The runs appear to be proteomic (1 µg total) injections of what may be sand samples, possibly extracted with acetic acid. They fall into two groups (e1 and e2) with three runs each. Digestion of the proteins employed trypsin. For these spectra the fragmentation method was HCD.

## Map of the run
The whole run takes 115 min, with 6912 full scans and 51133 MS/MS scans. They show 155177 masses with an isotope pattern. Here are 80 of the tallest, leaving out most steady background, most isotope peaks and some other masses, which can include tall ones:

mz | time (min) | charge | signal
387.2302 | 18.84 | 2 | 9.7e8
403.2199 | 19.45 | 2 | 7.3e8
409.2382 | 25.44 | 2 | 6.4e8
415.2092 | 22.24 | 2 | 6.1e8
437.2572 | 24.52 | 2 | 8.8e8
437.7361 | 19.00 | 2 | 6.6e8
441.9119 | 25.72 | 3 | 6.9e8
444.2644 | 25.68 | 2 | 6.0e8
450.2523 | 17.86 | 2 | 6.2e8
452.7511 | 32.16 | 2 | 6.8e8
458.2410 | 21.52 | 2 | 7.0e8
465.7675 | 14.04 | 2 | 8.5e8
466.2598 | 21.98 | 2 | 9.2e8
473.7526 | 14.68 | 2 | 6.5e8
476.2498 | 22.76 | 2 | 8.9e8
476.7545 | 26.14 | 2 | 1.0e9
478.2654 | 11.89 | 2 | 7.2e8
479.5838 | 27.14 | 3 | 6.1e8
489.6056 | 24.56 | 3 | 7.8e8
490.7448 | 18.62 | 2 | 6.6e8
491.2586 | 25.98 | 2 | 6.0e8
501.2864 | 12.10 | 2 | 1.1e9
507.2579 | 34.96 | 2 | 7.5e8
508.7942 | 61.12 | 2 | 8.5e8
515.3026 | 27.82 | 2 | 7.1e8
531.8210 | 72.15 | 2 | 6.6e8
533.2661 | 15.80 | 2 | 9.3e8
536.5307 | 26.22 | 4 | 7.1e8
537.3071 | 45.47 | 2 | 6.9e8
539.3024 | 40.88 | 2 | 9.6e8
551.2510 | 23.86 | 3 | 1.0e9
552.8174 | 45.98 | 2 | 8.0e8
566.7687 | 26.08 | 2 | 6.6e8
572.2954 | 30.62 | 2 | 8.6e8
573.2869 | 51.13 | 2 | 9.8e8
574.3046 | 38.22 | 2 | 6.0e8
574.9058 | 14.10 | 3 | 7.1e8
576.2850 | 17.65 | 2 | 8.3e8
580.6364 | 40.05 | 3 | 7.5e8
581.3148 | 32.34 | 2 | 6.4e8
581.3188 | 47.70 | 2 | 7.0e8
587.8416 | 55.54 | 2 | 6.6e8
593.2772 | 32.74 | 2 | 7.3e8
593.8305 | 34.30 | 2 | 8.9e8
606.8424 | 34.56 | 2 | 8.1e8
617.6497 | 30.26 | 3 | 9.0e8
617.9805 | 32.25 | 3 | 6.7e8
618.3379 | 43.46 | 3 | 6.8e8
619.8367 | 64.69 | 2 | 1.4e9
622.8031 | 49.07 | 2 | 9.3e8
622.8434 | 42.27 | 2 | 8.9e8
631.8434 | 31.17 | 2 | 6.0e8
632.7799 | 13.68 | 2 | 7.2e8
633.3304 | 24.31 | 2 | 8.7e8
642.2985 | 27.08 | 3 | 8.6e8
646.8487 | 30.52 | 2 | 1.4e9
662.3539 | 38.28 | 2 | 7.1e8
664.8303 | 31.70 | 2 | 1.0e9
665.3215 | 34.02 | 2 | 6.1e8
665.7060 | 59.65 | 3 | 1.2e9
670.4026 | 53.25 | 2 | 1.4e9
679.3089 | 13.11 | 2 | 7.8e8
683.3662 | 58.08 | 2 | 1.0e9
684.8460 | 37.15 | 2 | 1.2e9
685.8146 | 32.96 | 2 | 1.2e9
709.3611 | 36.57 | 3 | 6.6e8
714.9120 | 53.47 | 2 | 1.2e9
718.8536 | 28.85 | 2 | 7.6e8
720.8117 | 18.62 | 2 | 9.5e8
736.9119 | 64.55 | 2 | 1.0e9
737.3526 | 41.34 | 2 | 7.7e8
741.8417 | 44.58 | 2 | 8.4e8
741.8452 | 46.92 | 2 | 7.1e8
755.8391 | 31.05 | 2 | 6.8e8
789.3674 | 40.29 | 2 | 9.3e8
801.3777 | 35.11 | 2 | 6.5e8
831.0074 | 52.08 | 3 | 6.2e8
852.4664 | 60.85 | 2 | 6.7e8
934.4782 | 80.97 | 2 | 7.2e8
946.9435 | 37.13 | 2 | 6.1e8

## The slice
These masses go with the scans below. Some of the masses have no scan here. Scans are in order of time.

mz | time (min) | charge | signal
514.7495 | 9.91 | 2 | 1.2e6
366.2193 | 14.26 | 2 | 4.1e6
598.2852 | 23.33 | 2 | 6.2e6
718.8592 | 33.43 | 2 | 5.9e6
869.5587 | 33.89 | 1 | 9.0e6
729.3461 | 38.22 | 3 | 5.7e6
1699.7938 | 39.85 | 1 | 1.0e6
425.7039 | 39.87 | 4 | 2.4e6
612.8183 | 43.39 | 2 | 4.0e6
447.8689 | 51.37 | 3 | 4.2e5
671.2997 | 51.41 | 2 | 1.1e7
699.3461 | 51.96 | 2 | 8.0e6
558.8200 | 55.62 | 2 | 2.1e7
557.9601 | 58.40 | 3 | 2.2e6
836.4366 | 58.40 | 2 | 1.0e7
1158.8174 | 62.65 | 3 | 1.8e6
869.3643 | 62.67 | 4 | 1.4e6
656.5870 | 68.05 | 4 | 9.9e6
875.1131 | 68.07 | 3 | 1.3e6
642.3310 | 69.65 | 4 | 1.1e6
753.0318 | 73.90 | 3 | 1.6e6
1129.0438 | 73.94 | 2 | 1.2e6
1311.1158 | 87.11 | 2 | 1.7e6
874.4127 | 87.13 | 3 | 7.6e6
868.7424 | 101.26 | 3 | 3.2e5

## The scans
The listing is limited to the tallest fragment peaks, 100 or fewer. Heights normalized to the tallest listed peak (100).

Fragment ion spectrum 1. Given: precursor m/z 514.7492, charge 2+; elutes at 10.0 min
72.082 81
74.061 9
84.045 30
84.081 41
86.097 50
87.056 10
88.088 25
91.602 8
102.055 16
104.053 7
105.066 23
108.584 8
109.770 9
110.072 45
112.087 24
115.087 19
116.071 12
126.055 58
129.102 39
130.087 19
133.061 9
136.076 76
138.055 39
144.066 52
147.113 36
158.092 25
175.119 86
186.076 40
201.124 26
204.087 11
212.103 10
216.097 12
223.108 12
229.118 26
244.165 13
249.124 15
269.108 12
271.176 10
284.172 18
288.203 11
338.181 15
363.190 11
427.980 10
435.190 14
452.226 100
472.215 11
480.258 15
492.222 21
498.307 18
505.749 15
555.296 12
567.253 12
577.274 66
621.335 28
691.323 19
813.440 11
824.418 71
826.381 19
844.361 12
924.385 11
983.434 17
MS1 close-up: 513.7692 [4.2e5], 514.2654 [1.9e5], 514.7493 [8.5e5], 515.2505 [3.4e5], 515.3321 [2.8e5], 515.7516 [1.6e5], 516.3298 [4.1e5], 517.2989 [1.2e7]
Ranking: unassigned

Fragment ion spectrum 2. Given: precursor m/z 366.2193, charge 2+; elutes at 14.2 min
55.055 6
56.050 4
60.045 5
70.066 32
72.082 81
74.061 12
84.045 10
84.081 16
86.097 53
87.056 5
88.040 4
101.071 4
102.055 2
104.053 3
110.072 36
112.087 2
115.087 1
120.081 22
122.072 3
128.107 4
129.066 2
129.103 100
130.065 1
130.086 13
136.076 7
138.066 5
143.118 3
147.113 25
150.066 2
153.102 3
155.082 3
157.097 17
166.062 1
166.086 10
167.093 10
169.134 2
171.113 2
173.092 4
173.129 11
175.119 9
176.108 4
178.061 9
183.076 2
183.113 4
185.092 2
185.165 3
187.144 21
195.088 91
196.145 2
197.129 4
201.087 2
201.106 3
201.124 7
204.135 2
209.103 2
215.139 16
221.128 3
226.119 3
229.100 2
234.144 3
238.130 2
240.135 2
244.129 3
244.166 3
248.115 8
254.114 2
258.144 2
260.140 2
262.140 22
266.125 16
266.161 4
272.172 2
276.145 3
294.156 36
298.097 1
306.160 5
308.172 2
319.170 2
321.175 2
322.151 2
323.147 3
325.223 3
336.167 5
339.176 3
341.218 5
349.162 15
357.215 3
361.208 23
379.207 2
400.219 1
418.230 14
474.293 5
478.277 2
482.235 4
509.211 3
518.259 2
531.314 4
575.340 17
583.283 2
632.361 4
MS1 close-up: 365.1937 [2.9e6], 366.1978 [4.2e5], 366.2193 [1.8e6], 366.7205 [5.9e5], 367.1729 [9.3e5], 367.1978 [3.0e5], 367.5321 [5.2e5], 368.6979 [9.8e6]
Ranking: {"GVTIVDK": 0.65}
Peak identities:
129.10,a2
72.08,immonium V
86.10,immonium L/I
147.11,y1
361.21,y3
262.14,y2
575.34,y5
157.10,b2
84.08,immonium K-17
130.09,y1-17
74.06,immonium T
474.29,y4
88.04,immonium D
357.22,precursor-18(2+)
244.13,y2-18
258.14,b3
240.14,b3-18

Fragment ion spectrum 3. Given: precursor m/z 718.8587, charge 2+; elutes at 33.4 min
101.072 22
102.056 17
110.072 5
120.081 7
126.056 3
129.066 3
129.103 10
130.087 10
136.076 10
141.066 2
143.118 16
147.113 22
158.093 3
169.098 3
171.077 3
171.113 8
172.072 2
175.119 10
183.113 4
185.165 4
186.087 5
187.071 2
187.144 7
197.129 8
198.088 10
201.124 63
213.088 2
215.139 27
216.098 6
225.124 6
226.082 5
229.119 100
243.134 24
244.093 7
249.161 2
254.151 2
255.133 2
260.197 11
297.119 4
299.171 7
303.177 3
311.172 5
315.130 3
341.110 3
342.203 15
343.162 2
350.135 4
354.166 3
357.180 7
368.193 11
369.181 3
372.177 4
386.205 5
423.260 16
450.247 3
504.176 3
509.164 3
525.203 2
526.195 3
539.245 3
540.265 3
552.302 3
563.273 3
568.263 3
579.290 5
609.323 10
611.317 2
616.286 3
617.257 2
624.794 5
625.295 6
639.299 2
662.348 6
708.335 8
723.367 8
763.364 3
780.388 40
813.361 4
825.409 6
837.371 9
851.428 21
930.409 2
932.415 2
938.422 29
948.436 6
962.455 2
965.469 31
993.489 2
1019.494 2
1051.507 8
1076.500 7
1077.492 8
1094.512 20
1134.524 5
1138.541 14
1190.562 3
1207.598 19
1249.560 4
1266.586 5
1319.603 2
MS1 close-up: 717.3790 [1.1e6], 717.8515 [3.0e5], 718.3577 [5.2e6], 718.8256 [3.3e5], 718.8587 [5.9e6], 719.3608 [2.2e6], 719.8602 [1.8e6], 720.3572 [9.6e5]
Ranking: {"AVQSITEEEFQR": 0.99}
Peak identities:
938.42,y7
101.07,immonium Q
102.06,immonium E
143.12,a2
1138.54,y9
368.19,b4-18
175.12,y1
837.37,y6
1051.51,y8
171.11,b2
708.34,y5
120.08,immonium F
299.17,b3
625.30,y10-17(2+)
579.29,y4
624.79,y10-18(2+)
386.21,b4
1134.52,b10
1266.59,y10
1249.56,y10-17
369.18,b4-17
303.18,y2
158.09,y1-17
450.25,y3
Probable second peptide in the scan: VELENAGNGEYLK/2 at m/z 718.36, with y1 147.11, b2 229.12, y2 260.20, b3 342.20, y3 423.26, y4 552.30, y5 609.32, y6 723.37, y7 780.39, y8 851.43, y9 965.47, y10 1094.51, y11 1207.60

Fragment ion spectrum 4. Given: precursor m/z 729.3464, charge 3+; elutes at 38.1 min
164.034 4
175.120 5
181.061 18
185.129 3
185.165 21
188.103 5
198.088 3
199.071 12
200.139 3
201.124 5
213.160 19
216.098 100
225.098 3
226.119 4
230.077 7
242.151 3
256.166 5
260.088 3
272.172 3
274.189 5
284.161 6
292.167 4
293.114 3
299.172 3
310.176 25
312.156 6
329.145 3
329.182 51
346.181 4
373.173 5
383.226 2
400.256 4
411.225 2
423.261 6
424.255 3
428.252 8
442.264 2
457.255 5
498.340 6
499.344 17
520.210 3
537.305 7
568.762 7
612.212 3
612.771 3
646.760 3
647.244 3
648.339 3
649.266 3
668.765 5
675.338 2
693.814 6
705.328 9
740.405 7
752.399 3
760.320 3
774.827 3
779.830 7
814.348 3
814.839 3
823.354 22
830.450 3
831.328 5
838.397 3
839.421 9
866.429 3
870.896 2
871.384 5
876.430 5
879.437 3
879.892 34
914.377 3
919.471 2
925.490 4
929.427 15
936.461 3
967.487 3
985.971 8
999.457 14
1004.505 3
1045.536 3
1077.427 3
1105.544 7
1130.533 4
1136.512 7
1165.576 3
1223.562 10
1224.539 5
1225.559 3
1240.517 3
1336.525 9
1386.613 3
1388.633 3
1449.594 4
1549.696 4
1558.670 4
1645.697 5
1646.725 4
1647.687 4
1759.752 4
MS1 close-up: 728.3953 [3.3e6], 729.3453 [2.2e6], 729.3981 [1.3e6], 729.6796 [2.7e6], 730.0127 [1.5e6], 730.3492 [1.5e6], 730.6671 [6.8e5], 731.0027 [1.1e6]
Ranking: {"SQLVLSGDYSHC(cam)SSQNLYK": 0.99}
Peak identities:
216.10,b2
329.18,b3
879.89,y15(2+)
310.18,y2
823.35,y14(2+)
185.17,int(LV-28)
213.16,int(LV)
929.43,y16(2+)
999.46,y8
199.07,b2-17
1223.56,y10
839.42,y7
428.25,b4
985.97,y17(2+)
568.76,y9(2+)
1136.51,y9
779.83,y13(2+)
537.31,y4
423.26,y3
693.81,y11(2+)
312.16,b3-17
373.17,int(LSGD)
201.12,int(LS)
871.38,y15-17(2+)
188.10,a2
1645.70,y14
292.17,y2-18
1558.67,y13
400.26,a4
752.40,y6
225.10,int(SH)
260.09,int(SGD)
198.09,b2-18
814.35,y14-18(2+)
242.15,int(QL)
1386.61,y11
648.34,y5-17
814.84,y14-17(2+)
411.23,b4-17
870.90,y15-18(2+)

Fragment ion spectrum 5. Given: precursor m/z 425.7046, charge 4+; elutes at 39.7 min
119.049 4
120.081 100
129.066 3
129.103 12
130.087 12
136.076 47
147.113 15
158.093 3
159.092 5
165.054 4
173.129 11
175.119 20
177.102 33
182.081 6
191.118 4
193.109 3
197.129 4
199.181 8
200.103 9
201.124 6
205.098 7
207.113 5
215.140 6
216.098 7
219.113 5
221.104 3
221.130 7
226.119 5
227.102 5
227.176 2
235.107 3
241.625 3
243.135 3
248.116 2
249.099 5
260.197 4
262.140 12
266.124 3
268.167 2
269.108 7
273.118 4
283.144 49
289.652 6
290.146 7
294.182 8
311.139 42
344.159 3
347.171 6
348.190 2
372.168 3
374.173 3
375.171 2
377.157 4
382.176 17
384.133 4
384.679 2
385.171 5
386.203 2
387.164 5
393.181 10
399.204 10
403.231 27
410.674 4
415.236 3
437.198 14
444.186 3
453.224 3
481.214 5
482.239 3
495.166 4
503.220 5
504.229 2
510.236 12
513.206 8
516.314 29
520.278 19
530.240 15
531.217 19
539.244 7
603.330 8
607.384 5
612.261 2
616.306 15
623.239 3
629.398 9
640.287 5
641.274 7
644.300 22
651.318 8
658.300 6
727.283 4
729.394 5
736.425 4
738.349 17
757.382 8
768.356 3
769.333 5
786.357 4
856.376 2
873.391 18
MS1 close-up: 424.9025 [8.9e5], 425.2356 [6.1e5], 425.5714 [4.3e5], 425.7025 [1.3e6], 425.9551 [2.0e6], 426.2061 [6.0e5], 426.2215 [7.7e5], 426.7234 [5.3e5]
Ranking: {"YFAQIGFSQQHMDK": 0.99}
Peak identities:
120.08,immonium F
283.14,a2
136.08,immonium Y
311.14,b2
177.10,int(GF-28)
873.39,y7
382.18,b3
147.11,y1
530.24,y4
437.20,y7(2+)
129.10,y1-18
130.09,y1-17
262.14,y2
510.24,b4
393.18,y3
200.10,int(AQ)
539.24,y9(2+)
641.27,y5-17
216.10,int(SQ)
205.10,int(GF)
269.11,int(HM)
658.30,y5
347.17,int(FAQ)
769.33,y6-17
207.11,int(FS-28)
640.29,y5-18
385.17,y6-17(2+)
219.11,int(FA)
481.21,int(SQQH)
786.36,y6
191.12,int(FA-28)
384.13,int(HMD)
235.11,int(FS)
266.12,int(QH)
482.24,a4
344.16,int(SQQ)
375.17,y3-18
384.68,y6-18(2+)
Probable second peptide in the scan: RDDGSLLIIDR/3 at m/z 424.90, with y1 175.12, y2 290.15, b3 387.16, y3 403.23, b4 444.19, y4 516.31, b5 531.22, y5 629.40, b6 644.30, b7 757.38

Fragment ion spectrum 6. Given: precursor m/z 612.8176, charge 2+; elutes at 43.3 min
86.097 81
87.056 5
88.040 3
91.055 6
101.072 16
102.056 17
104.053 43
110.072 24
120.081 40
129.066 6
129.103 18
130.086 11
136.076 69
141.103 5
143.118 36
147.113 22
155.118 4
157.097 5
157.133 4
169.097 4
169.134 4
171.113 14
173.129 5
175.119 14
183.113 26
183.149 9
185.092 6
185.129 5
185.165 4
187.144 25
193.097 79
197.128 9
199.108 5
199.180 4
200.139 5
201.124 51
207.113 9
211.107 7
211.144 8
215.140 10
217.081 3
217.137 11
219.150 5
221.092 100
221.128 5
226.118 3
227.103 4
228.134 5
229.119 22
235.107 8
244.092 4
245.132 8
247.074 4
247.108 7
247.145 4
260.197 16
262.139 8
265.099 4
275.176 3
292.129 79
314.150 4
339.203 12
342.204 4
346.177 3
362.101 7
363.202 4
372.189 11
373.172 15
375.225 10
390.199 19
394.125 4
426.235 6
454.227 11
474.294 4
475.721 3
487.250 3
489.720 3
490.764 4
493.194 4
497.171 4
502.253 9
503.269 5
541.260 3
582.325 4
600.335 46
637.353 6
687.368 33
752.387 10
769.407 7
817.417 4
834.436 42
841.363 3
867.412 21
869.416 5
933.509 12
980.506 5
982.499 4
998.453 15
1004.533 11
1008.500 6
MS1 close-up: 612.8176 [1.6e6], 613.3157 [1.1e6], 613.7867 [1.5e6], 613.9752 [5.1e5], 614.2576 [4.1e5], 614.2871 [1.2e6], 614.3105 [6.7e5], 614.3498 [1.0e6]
Ranking: {"GYAVFSPIQDK": 0.99}
Peak identities:
221.09,b2
86.10,immonium L/I
292.13,b3
193.10,a2
136.08,immonium Y
600.34,y5
834.44,y7
120.08,immonium F
143.12,int(AV-28)
687.37,y6
147.11,y1
390.20,y3
129.10,y1-18
101.07,immonium Q
373.17,y3-17
171.11,int(AV)
339.20,int(PIQ)
933.51,y8
1004.53,y9
130.09,y1-17
372.19,y3-18
454.23,int(PIQD)
183.15,int(PI-28)
207.11,int(YA-28)
211.14,int(PI)
235.11,int(YA)
262.14,y2
185.09,int(SP)
426.24,int(SPIQ)
157.10,int(SP-28)
219.15,int(VF-28)
247.15,int(VF)
817.42,b8-18
582.33,y5-18
244.09,int(QD)
88.04,immonium D

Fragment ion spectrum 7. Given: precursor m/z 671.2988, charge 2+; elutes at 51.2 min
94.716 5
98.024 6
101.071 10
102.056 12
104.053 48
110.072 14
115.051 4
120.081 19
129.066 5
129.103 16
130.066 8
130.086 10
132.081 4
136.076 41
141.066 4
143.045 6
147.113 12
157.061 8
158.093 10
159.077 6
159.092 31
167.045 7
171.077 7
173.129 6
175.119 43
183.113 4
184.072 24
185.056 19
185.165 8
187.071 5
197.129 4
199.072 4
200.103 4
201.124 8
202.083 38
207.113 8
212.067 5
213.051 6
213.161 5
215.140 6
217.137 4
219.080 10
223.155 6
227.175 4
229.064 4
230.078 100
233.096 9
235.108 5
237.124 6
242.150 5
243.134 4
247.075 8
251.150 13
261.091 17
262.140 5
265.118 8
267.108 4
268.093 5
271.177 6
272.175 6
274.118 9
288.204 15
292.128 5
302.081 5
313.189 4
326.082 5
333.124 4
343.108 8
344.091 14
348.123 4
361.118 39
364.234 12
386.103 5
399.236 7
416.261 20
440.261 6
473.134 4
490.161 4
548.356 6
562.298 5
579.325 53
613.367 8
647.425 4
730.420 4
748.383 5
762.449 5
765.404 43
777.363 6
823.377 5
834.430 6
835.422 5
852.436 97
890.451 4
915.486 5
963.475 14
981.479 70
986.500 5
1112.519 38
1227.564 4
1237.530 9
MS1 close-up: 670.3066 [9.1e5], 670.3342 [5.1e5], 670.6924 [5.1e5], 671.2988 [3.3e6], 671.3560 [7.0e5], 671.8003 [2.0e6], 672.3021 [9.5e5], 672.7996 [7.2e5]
Ranking: {"NDMESWYQLR": 0.99}
Peak identities:
230.08,b2
852.44,y6
981.48,y7
579.33,y4
104.05,immonium M
765.40,y5
175.12,y1
136.08,immonium Y
361.12,b3
202.08,a2
1112.52,y8
159.09,immonium W
416.26,y3
261.09,int(ME)
288.20,y2
963.48,y7-18
344.09,b3-17
102.06,immonium E
101.07,immonium Q
219.08,int(DM-28)
158.09,y1-17
274.12,int(SW)
233.10,int(ME-28)
343.11,b3-18
247.08,int(DM)
399.24,y3-17
213.05,b2-17
834.43,y6-18
271.18,y2-17
212.07,b2-18
562.30,y4-17
242.15,int(QL)
748.38,y5-17
292.13,int(YQ)
490.16,b4
473.13,b4-17
333.12,a3
348.12,int(MES)
Probable second peptide in the scan: LHLIAVDVSNDGSLENSVK/3 at m/z 670.69, with y1 147.11, b2 251.15, b3 364.23, b5 548.36, b6 647.43, b7 762.45

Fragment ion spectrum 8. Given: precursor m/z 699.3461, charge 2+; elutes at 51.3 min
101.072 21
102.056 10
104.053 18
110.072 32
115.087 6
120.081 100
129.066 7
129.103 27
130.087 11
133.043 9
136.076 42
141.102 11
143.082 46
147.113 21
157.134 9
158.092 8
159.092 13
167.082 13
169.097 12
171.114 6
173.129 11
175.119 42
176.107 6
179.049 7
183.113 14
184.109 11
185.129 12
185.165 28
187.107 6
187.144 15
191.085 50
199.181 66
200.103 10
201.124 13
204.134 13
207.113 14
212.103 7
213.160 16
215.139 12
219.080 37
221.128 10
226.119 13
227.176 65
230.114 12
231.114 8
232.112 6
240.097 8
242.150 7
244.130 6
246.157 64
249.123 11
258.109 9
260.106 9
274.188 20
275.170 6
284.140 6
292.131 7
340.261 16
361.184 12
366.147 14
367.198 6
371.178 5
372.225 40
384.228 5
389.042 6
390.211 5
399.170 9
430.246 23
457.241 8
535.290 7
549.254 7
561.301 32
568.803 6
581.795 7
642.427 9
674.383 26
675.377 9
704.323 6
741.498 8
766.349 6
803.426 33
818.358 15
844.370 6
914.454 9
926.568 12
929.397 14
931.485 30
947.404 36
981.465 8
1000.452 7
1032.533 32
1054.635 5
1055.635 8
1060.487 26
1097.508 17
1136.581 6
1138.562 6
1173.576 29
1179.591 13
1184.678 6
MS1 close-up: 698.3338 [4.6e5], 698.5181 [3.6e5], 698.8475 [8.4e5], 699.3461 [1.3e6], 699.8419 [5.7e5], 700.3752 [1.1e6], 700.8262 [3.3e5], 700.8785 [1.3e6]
Ranking: {"SMFTQEISLDAR": 0.90}
Peak identities:
120.08,immonium F
246.16,y2
191.09,a2
175.12,y1
219.08,b2
803.43,y7
561.30,y5
1032.53,y9
931.49,y8
674.38,y6
101.07,immonium Q
104.05,immonium M
366.15,b3
1179.59,y10
361.18,y3
102.06,immonium E
914.45,y8-17
158.09,y1-17
457.24,y4-17
581.80,y10-17(2+)

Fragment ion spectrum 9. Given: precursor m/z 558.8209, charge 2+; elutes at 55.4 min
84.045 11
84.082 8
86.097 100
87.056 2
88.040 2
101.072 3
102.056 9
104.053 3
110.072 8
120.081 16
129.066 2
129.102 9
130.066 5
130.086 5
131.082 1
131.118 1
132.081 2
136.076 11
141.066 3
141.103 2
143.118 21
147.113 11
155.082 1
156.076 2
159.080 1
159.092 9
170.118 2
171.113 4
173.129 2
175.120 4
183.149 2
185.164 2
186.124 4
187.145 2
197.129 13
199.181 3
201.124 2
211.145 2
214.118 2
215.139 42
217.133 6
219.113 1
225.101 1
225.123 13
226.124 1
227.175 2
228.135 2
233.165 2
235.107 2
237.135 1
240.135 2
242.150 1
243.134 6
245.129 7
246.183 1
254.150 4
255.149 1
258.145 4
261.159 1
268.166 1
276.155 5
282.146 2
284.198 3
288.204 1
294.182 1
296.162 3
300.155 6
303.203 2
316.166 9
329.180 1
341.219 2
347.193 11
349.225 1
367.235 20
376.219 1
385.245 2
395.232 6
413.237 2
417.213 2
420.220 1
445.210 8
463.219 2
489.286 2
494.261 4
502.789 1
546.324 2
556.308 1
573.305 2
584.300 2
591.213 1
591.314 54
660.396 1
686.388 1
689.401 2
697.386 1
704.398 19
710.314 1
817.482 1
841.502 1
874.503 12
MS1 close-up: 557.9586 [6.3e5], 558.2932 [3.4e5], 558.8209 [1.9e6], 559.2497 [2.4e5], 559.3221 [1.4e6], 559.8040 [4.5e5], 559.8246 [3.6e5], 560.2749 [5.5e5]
Ranking: {"ELGIIPFAEK": 0.99}
Peak identities:
86.10,immonium L/I
591.31,y5
215.14,a2
143.12,int(LG-28)
704.40,y6
120.08,immonium F
225.12,b2-18
874.50,y8
147.11,y1
347.19,y3
84.05,immonium E-18
129.10,y1-18
102.06,a1
316.17,int(PFA)
445.21,int(PFAE)
84.08,immonium K-17
245.13,int(PF)
217.13,int(PF-28)
243.13,b2
395.23,b4-18
300.16,b3
130.09,y1-17
276.16,y2
171.11,int(LG)
494.26,y4
258.15,y2-18
199.18,int(II-28)
284.20,int(LGI)
296.16,y5(2+)
282.15,b3-18
211.15,int(IP)
573.31,y5-18
227.18,int(II)
385.25,a4
183.15,int(IP-28)
413.24,b4
226.12,b2-18 isotope
219.11,int(FA)
686.39,y6-18
329.18,y3-18
817.48,y7

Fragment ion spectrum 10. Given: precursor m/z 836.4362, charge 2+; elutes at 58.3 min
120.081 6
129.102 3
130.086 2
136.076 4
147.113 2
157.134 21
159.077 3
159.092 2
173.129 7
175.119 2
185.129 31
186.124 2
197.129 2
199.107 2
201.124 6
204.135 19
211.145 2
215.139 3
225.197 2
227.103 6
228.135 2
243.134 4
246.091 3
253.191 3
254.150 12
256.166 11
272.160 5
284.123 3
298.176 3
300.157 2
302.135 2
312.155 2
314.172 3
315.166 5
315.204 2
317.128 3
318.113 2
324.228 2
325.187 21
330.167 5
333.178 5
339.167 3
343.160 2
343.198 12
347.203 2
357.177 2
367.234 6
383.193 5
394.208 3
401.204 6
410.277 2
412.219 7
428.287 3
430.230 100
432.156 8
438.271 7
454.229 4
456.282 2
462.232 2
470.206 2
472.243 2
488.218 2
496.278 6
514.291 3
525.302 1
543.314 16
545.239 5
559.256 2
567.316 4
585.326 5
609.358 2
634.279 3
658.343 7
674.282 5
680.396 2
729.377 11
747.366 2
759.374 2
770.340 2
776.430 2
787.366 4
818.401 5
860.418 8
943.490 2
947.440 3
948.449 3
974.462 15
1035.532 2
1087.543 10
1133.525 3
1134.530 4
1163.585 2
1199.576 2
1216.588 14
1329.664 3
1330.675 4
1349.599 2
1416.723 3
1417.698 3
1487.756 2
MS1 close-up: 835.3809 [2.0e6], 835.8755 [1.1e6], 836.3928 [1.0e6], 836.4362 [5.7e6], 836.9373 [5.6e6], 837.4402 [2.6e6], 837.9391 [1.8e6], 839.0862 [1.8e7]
Ranking: {"ALASIEINMADIPEGK": 0.99}
Peak identities:
430.23,y4
185.13,b2
157.13,a2
325.19,b4-18
204.14,y2
543.31,y5
974.46,y9
1216.59,y11
343.20,b4
254.15,int(LAS-18)
729.38,y7
256.17,b3
1087.54,y10
432.16,int(NMAD)
860.42,y8
173.13,int(SI-28)
658.34,y6
412.22,y4-18
438.27,b5-18
227.10,int(PE)
401.20,int(ASIE)
201.12,int(SI)
585.33,b6
330.17,int(SIE)
333.18,y3
315.17,y3-18
272.16,int(LAS)
567.32,b6-18
243.13,int(IE)
1330.68,y12 isotope
1329.66,y12
339.17,int(EIN-18)
284.12,int(PEG)
159.08,int(AS)
129.10,y1-18
246.09,int(NM)
215.14,int(IE-28)
428.29,a5
317.13,int(NMA)
199.11,int(PE-28)
147.11,y1
357.18,int(EIN)
318.11,int(MAD)
315.20,a4
228.14,int(IN)
312.16,int(SIE-18)
488.22,int(EINM)
211.15,int(IP)
943.49,b9
186.12,y2-18
456.28,b5
300.16,int(ADI)
680.40,b7-18
130.09,y1-17
525.30,y5-18
Probable second peptide in the scan: SSFGSAWEALGDDATR/2 at m/z 835.38, with y1 175.12, y3 347.20, y4 462.23, y6 634.28, y7 747.37, y8 818.40, y9 947.44, y10 1133.53

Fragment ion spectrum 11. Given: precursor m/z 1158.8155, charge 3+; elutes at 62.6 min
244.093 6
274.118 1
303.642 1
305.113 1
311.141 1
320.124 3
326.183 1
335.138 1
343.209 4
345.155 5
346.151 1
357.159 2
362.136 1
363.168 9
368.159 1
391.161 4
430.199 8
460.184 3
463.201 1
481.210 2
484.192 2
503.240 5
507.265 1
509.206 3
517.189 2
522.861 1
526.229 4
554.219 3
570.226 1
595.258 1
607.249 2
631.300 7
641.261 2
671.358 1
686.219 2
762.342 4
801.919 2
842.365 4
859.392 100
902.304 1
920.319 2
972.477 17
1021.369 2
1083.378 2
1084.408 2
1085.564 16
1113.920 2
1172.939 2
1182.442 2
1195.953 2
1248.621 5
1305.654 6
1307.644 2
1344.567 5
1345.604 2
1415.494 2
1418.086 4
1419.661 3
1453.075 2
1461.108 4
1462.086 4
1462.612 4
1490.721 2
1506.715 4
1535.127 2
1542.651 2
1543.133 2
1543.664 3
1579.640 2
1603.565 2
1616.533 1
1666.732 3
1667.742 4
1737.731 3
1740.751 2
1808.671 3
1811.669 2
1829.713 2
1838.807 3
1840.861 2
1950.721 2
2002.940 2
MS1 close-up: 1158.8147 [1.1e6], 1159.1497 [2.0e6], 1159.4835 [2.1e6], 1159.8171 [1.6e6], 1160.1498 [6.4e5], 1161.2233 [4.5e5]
Ranking: {"ADGFYSFGEC(cam)SDHYTAC(cam)SNGYLIPMQC(cam)PAR": 0.99}
Peak identities:
859.39,y7
972.48,y8
1085.56,y9
363.17,a4
430.20,y7(2+)
631.30,y5
1305.65,y11
244.09,b3
1248.62,y10
503.24,y4
1506.72,y13
391.16,b4
842.37,y7-17
343.21,y3
1461.11,y25(2+)
762.34,y6
526.23,a5
1667.74,y14 isotope
1838.81,y16
1666.73,y14
320.12,int(DGF)
554.22,b5
1419.66,y12
1808.67,b16
1113.92,b20(2+)
1950.72,b17-18
1542.65,y26(2+)
517.19,int(PMQC(cam))
641.26,b6
357.16,int(PMQ)
326.18,y3-17
335.14,int(NGY)
368.16,int(GFY)
311.14,int(FY)

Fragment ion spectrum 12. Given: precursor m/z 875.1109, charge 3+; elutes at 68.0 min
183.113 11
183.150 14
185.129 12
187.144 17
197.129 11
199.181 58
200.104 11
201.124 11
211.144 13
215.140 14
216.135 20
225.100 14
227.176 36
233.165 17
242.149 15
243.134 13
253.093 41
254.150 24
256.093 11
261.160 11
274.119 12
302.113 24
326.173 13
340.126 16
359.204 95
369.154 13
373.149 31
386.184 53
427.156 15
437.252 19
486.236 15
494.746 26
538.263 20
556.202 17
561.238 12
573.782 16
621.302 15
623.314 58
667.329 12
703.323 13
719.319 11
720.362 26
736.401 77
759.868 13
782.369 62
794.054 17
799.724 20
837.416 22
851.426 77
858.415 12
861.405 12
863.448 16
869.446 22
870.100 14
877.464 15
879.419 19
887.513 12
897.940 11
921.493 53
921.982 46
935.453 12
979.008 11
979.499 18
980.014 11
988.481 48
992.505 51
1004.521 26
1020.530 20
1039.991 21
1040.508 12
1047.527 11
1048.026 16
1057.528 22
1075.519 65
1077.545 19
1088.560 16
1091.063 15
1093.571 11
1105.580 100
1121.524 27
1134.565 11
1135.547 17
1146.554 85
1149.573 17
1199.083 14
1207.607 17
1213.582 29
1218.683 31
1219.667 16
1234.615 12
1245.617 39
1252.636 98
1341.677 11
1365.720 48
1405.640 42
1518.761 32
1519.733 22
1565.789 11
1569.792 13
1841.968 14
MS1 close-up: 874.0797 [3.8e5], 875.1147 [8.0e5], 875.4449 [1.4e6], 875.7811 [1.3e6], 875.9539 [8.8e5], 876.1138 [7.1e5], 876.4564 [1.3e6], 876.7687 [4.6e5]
Ranking: {"LLESSHDPLILC(cam)VASHDIGEYVR": 0.99}
Peak identities:
1105.58,b10
1146.55,y10
851.43,y7
736.40,y6
1075.52,y9
782.37,b7
623.31,y5
199.18,a2
921.49,y16(2+)
992.51,b9
988.48,y8
1405.64,y12
253.09,int(HD)
1245.62,y11
227.18,b2
1518.76,y13
1218.68,b11
494.75,y8(2+)
869.45,precursor-17(3+)
837.42,y22(3+)
538.26,y9(2+)
799.72,y21(3+)
1020.53,b19-18(2+)
437.25,y3
879.42,b8
340.13,int(SHD)
573.78,y10(2+)
1048.03,y18(2+) isotope
486.24,y8-17(2+)
427.16,int(SSHD)
1091.06,y19(2+)
183.15,int(PL-28)
215.14,int(LE-28)
225.10,int(SH)
1841.97,y16
1199.08,y21(2+)
703.32,y12(2+)
326.17,int(DPL)
211.14,int(PL)
759.87,y13(2+)
243.13,int(LE)
935.45,b17-18(2+)
667.33,b6
861.41,b8-18
1134.57,y20(2+)
1047.53,y18(2+)
979.01,y17(2+)
Probable second peptide in the scan: WAQIFTQGVVFDPSR/2 at m/z 875.96, with y3 359.20, b3 386.18, y5 621.30, y9 1004.52, y11 1252.64, y12 1365.72

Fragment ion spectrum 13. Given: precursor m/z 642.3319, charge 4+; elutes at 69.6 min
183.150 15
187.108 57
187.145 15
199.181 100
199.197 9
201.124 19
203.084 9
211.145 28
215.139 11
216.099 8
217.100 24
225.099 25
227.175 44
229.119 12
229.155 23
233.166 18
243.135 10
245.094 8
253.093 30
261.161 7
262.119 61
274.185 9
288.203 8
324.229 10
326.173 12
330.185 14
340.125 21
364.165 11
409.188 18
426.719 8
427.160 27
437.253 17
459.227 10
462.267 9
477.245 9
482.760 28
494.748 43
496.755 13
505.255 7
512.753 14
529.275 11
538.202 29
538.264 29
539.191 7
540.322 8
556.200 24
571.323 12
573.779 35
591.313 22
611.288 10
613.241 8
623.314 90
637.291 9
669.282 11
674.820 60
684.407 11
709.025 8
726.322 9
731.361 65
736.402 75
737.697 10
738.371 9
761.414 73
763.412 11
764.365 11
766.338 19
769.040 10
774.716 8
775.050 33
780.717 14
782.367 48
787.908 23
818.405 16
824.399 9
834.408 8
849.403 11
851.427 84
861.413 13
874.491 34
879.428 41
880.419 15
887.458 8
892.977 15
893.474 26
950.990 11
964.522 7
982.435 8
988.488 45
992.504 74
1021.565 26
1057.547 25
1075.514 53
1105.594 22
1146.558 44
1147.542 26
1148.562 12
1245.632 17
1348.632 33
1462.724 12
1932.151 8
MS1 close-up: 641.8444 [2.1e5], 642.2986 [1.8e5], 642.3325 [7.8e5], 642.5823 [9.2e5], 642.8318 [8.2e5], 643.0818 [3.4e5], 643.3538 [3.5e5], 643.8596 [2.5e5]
Relative to scan 12, this peptide measures about 57.01 Da lighter. Shared peaks include that scan's y7, y8, y8(2+), y9, y9(2+), y10, y10(2+) and y11. Shifted by that mass, divided by the ion's charge: scan 12's y12 to 1348.63, y12(2+) to 674.82, y13(2+) to 731.36, y16(2+) to 892.98, y21(3+) to 780.72.
Ranking: {"LLESSHDPLILCVASHDIGEYVR": 0.99}
Peak identities:
199.18,a2
623.31,y5
851.43,y7
736.40,y6
992.50,b9
731.36,y13(2+)
674.82,y12(2+)
1075.51,y9
782.37,b7
988.49,y8
1146.56,y10
227.18,b2
494.75,y8(2+)
879.43,b8
573.78,y10(2+)
1348.63,y12
253.09,int(HD)
538.26,y9(2+)
211.15,int(PL)
427.16,int(SSHD)
893.47,y16(2+) isotope
225.10,int(SH)
217.10,int(LC)
787.91,y14(2+)
1105.59,b10
340.13,int(SHD)
201.12,int(DI-28)
437.25,y3
1245.63,y11
818.41,y22(3+)
892.98,y16(2+)
183.15,int(PL-28)
780.72,y21(3+)
330.19,int(ILC)
861.41,b8-18
496.76,b9(2+)
229.12,int(DI)
326.17,int(DPL)
764.37,b7-18
215.14,int(LE-28)
737.70,y20(3+)
324.23,int(PLI)
243.14,int(LE)
203.08,int(CV)
274.19,y2
540.32,int(PLILC)
834.41,y7-17

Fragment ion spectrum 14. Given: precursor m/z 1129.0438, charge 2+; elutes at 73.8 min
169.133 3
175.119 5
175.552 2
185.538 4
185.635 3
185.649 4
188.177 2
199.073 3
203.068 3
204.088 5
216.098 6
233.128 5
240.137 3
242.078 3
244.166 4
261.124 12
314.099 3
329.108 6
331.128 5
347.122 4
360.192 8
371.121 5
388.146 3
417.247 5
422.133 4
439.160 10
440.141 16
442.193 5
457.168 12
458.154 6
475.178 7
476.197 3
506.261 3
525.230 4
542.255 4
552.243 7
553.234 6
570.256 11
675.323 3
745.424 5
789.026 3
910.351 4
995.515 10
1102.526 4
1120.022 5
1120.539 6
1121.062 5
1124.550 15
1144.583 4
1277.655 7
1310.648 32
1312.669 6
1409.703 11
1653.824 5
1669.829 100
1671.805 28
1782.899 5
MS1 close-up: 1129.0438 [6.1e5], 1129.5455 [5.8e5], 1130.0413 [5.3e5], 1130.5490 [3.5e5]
Ranking: {"QSDGSIPYVWESYNTILER": 0.99}
Peak identities:
1669.83,y13
1310.65,y10
1124.55,y9
457.17,b5-18
261.12,int(PY)
570.26,b6-18
1409.70,y11
995.52,y8
360.19,int(PYV)
475.18,b5
216.10,b2
458.15,b5-17
1120.54,precursor-17(2+)
371.12,b4-17
175.12,y1
233.13,int(PY-28)
745.42,y6
1120.02,precursor-18(2+)
417.25,y3
1782.90,y14
331.13,b3
347.12,int(SDGS)
199.07,b2-17
314.10,b3-17
388.15,b4
203.07,int(SD)

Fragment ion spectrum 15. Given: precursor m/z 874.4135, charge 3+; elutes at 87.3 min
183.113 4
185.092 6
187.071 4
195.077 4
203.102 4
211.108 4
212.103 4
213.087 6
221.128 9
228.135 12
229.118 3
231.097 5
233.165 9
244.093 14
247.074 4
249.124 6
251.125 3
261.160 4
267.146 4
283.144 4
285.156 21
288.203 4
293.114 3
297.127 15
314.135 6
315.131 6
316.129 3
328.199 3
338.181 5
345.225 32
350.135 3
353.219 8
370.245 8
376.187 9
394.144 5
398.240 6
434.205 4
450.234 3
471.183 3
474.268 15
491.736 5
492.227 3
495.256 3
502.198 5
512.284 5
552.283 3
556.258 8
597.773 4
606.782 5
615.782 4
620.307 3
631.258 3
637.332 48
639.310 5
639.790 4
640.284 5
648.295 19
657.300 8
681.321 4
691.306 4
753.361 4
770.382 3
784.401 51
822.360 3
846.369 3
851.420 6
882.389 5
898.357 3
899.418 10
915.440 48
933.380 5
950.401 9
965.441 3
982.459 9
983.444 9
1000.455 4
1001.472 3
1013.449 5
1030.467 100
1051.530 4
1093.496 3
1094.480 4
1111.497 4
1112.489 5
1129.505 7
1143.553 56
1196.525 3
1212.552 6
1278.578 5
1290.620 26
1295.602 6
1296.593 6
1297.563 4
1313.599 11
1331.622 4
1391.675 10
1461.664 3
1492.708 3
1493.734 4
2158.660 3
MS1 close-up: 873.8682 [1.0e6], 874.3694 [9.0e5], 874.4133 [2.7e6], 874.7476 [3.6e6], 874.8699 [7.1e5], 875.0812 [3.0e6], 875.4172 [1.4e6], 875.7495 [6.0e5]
Ranking: {"LNGLNGSNETETTFIDMFYEGLR": 0.99}
Peak identities:
1030.47,y8
1143.55,y9
784.40,y6
637.33,y5
915.44,y7
345.23,y3
1290.62,y10
285.16,b3
474.27,y4
244.09,int(NE)
228.14,b2
1313.60,b13-18
899.42,b9
1391.68,y11
376.19,int(FID)
233.17,int(FI-28)
982.46,b10-18
983.44,y16(2+)
221.13,int(TF-28)
370.25,a4
1129.51,b11
213.09,int(ET-18)
249.12,int(TF)
185.09,int(TT-18)
1212.55,b12-18
398.24,b4
512.28,b5
1013.45,y8-17
639.31,b7-17
394.14,int(DMF)
231.10,int(ET)
1112.49,y19(2+)
882.39,b9-17
288.20,y2
261.16,int(FI)
1331.62,b13
1111.50,b11-18
203.10,int(TT)
211.11,b2-17
247.07,int(DM)
753.36,b8-17
187.07,int(EG)
267.15,b3-18
328.20,y3-17
620.31,y5-17
1492.71,y12
495.26,b5-17
350.14,int(YEG)
229.12,int(ID)
552.28,b6-17
1461.66,b14-17
293.11,int(YE)
770.38,b8

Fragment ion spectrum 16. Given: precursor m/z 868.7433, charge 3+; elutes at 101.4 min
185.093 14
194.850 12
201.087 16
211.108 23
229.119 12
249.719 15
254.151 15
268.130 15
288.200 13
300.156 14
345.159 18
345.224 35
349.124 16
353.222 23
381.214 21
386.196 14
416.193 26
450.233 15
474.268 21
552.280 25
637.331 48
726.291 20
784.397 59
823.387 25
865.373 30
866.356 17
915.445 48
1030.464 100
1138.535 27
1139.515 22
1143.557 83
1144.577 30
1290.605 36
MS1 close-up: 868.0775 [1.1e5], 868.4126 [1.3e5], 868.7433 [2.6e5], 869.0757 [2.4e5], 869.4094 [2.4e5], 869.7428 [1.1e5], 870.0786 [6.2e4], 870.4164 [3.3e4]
Ranking: {"LN(-nh3)GLNGSNETETTFIDMFYEGLR": 0.40}
Peak identities:
1030.46,y8
1143.56,y9
784.40,y6
637.33,y5
915.45,y7
1290.61,y10
345.22,y3
865.37,b9-17
552.28,b6
211.11,b2
353.22,a4
381.21,b4
474.27,y4
268.13,b3
300.16,int(EGL)
288.20,y2
229.12,int(ID)

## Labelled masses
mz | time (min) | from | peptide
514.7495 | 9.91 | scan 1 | unassigned
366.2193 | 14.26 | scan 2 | GVTIVDK (uncertain)
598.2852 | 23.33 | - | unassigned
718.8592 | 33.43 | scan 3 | AVQSITEEEFQR
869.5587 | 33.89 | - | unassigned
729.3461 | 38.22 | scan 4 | SQLVLSGDYSHC(cam)SSQNLYK
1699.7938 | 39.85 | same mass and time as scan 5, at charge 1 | YFAQIGFSQQHMDK
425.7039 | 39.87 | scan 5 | YFAQIGFSQQHMDK
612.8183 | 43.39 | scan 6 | GYAVFSPIQDK
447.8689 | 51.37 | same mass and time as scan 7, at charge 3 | NDMESWYQLR
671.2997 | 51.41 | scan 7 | NDMESWYQLR
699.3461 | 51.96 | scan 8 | SMFTQEISLDAR
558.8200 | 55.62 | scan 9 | ELGIIPFAEK
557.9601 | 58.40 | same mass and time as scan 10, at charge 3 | ALASIEINMADIPEGK
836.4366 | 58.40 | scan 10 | ALASIEINMADIPEGK
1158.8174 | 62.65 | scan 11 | ADGFYSFGEC(cam)SDHYTAC(cam)SNGYLIPMQC(cam)PAR
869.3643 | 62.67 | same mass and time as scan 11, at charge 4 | ADGFYSFGEC(cam)SDHYTAC(cam)SNGYLIPMQC(cam)PAR
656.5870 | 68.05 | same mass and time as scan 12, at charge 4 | LLESSHDPLILC(cam)VASHDIGEYVR
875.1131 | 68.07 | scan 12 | LLESSHDPLILC(cam)VASHDIGEYVR
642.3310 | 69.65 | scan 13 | LLESSHDPLILCVASHDIGEYVR
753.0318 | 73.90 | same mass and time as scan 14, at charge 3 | QSDGSIPYVWESYNTILER
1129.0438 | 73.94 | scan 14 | QSDGSIPYVWESYNTILER
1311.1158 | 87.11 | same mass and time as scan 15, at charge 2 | LNGLNGSNETETTFIDMFYEGLR
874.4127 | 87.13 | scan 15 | LNGLNGSNETETTFIDMFYEGLR
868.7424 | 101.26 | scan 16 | LN(-nh3)GLNGSNETETTFIDMFYEGLR (only a guess)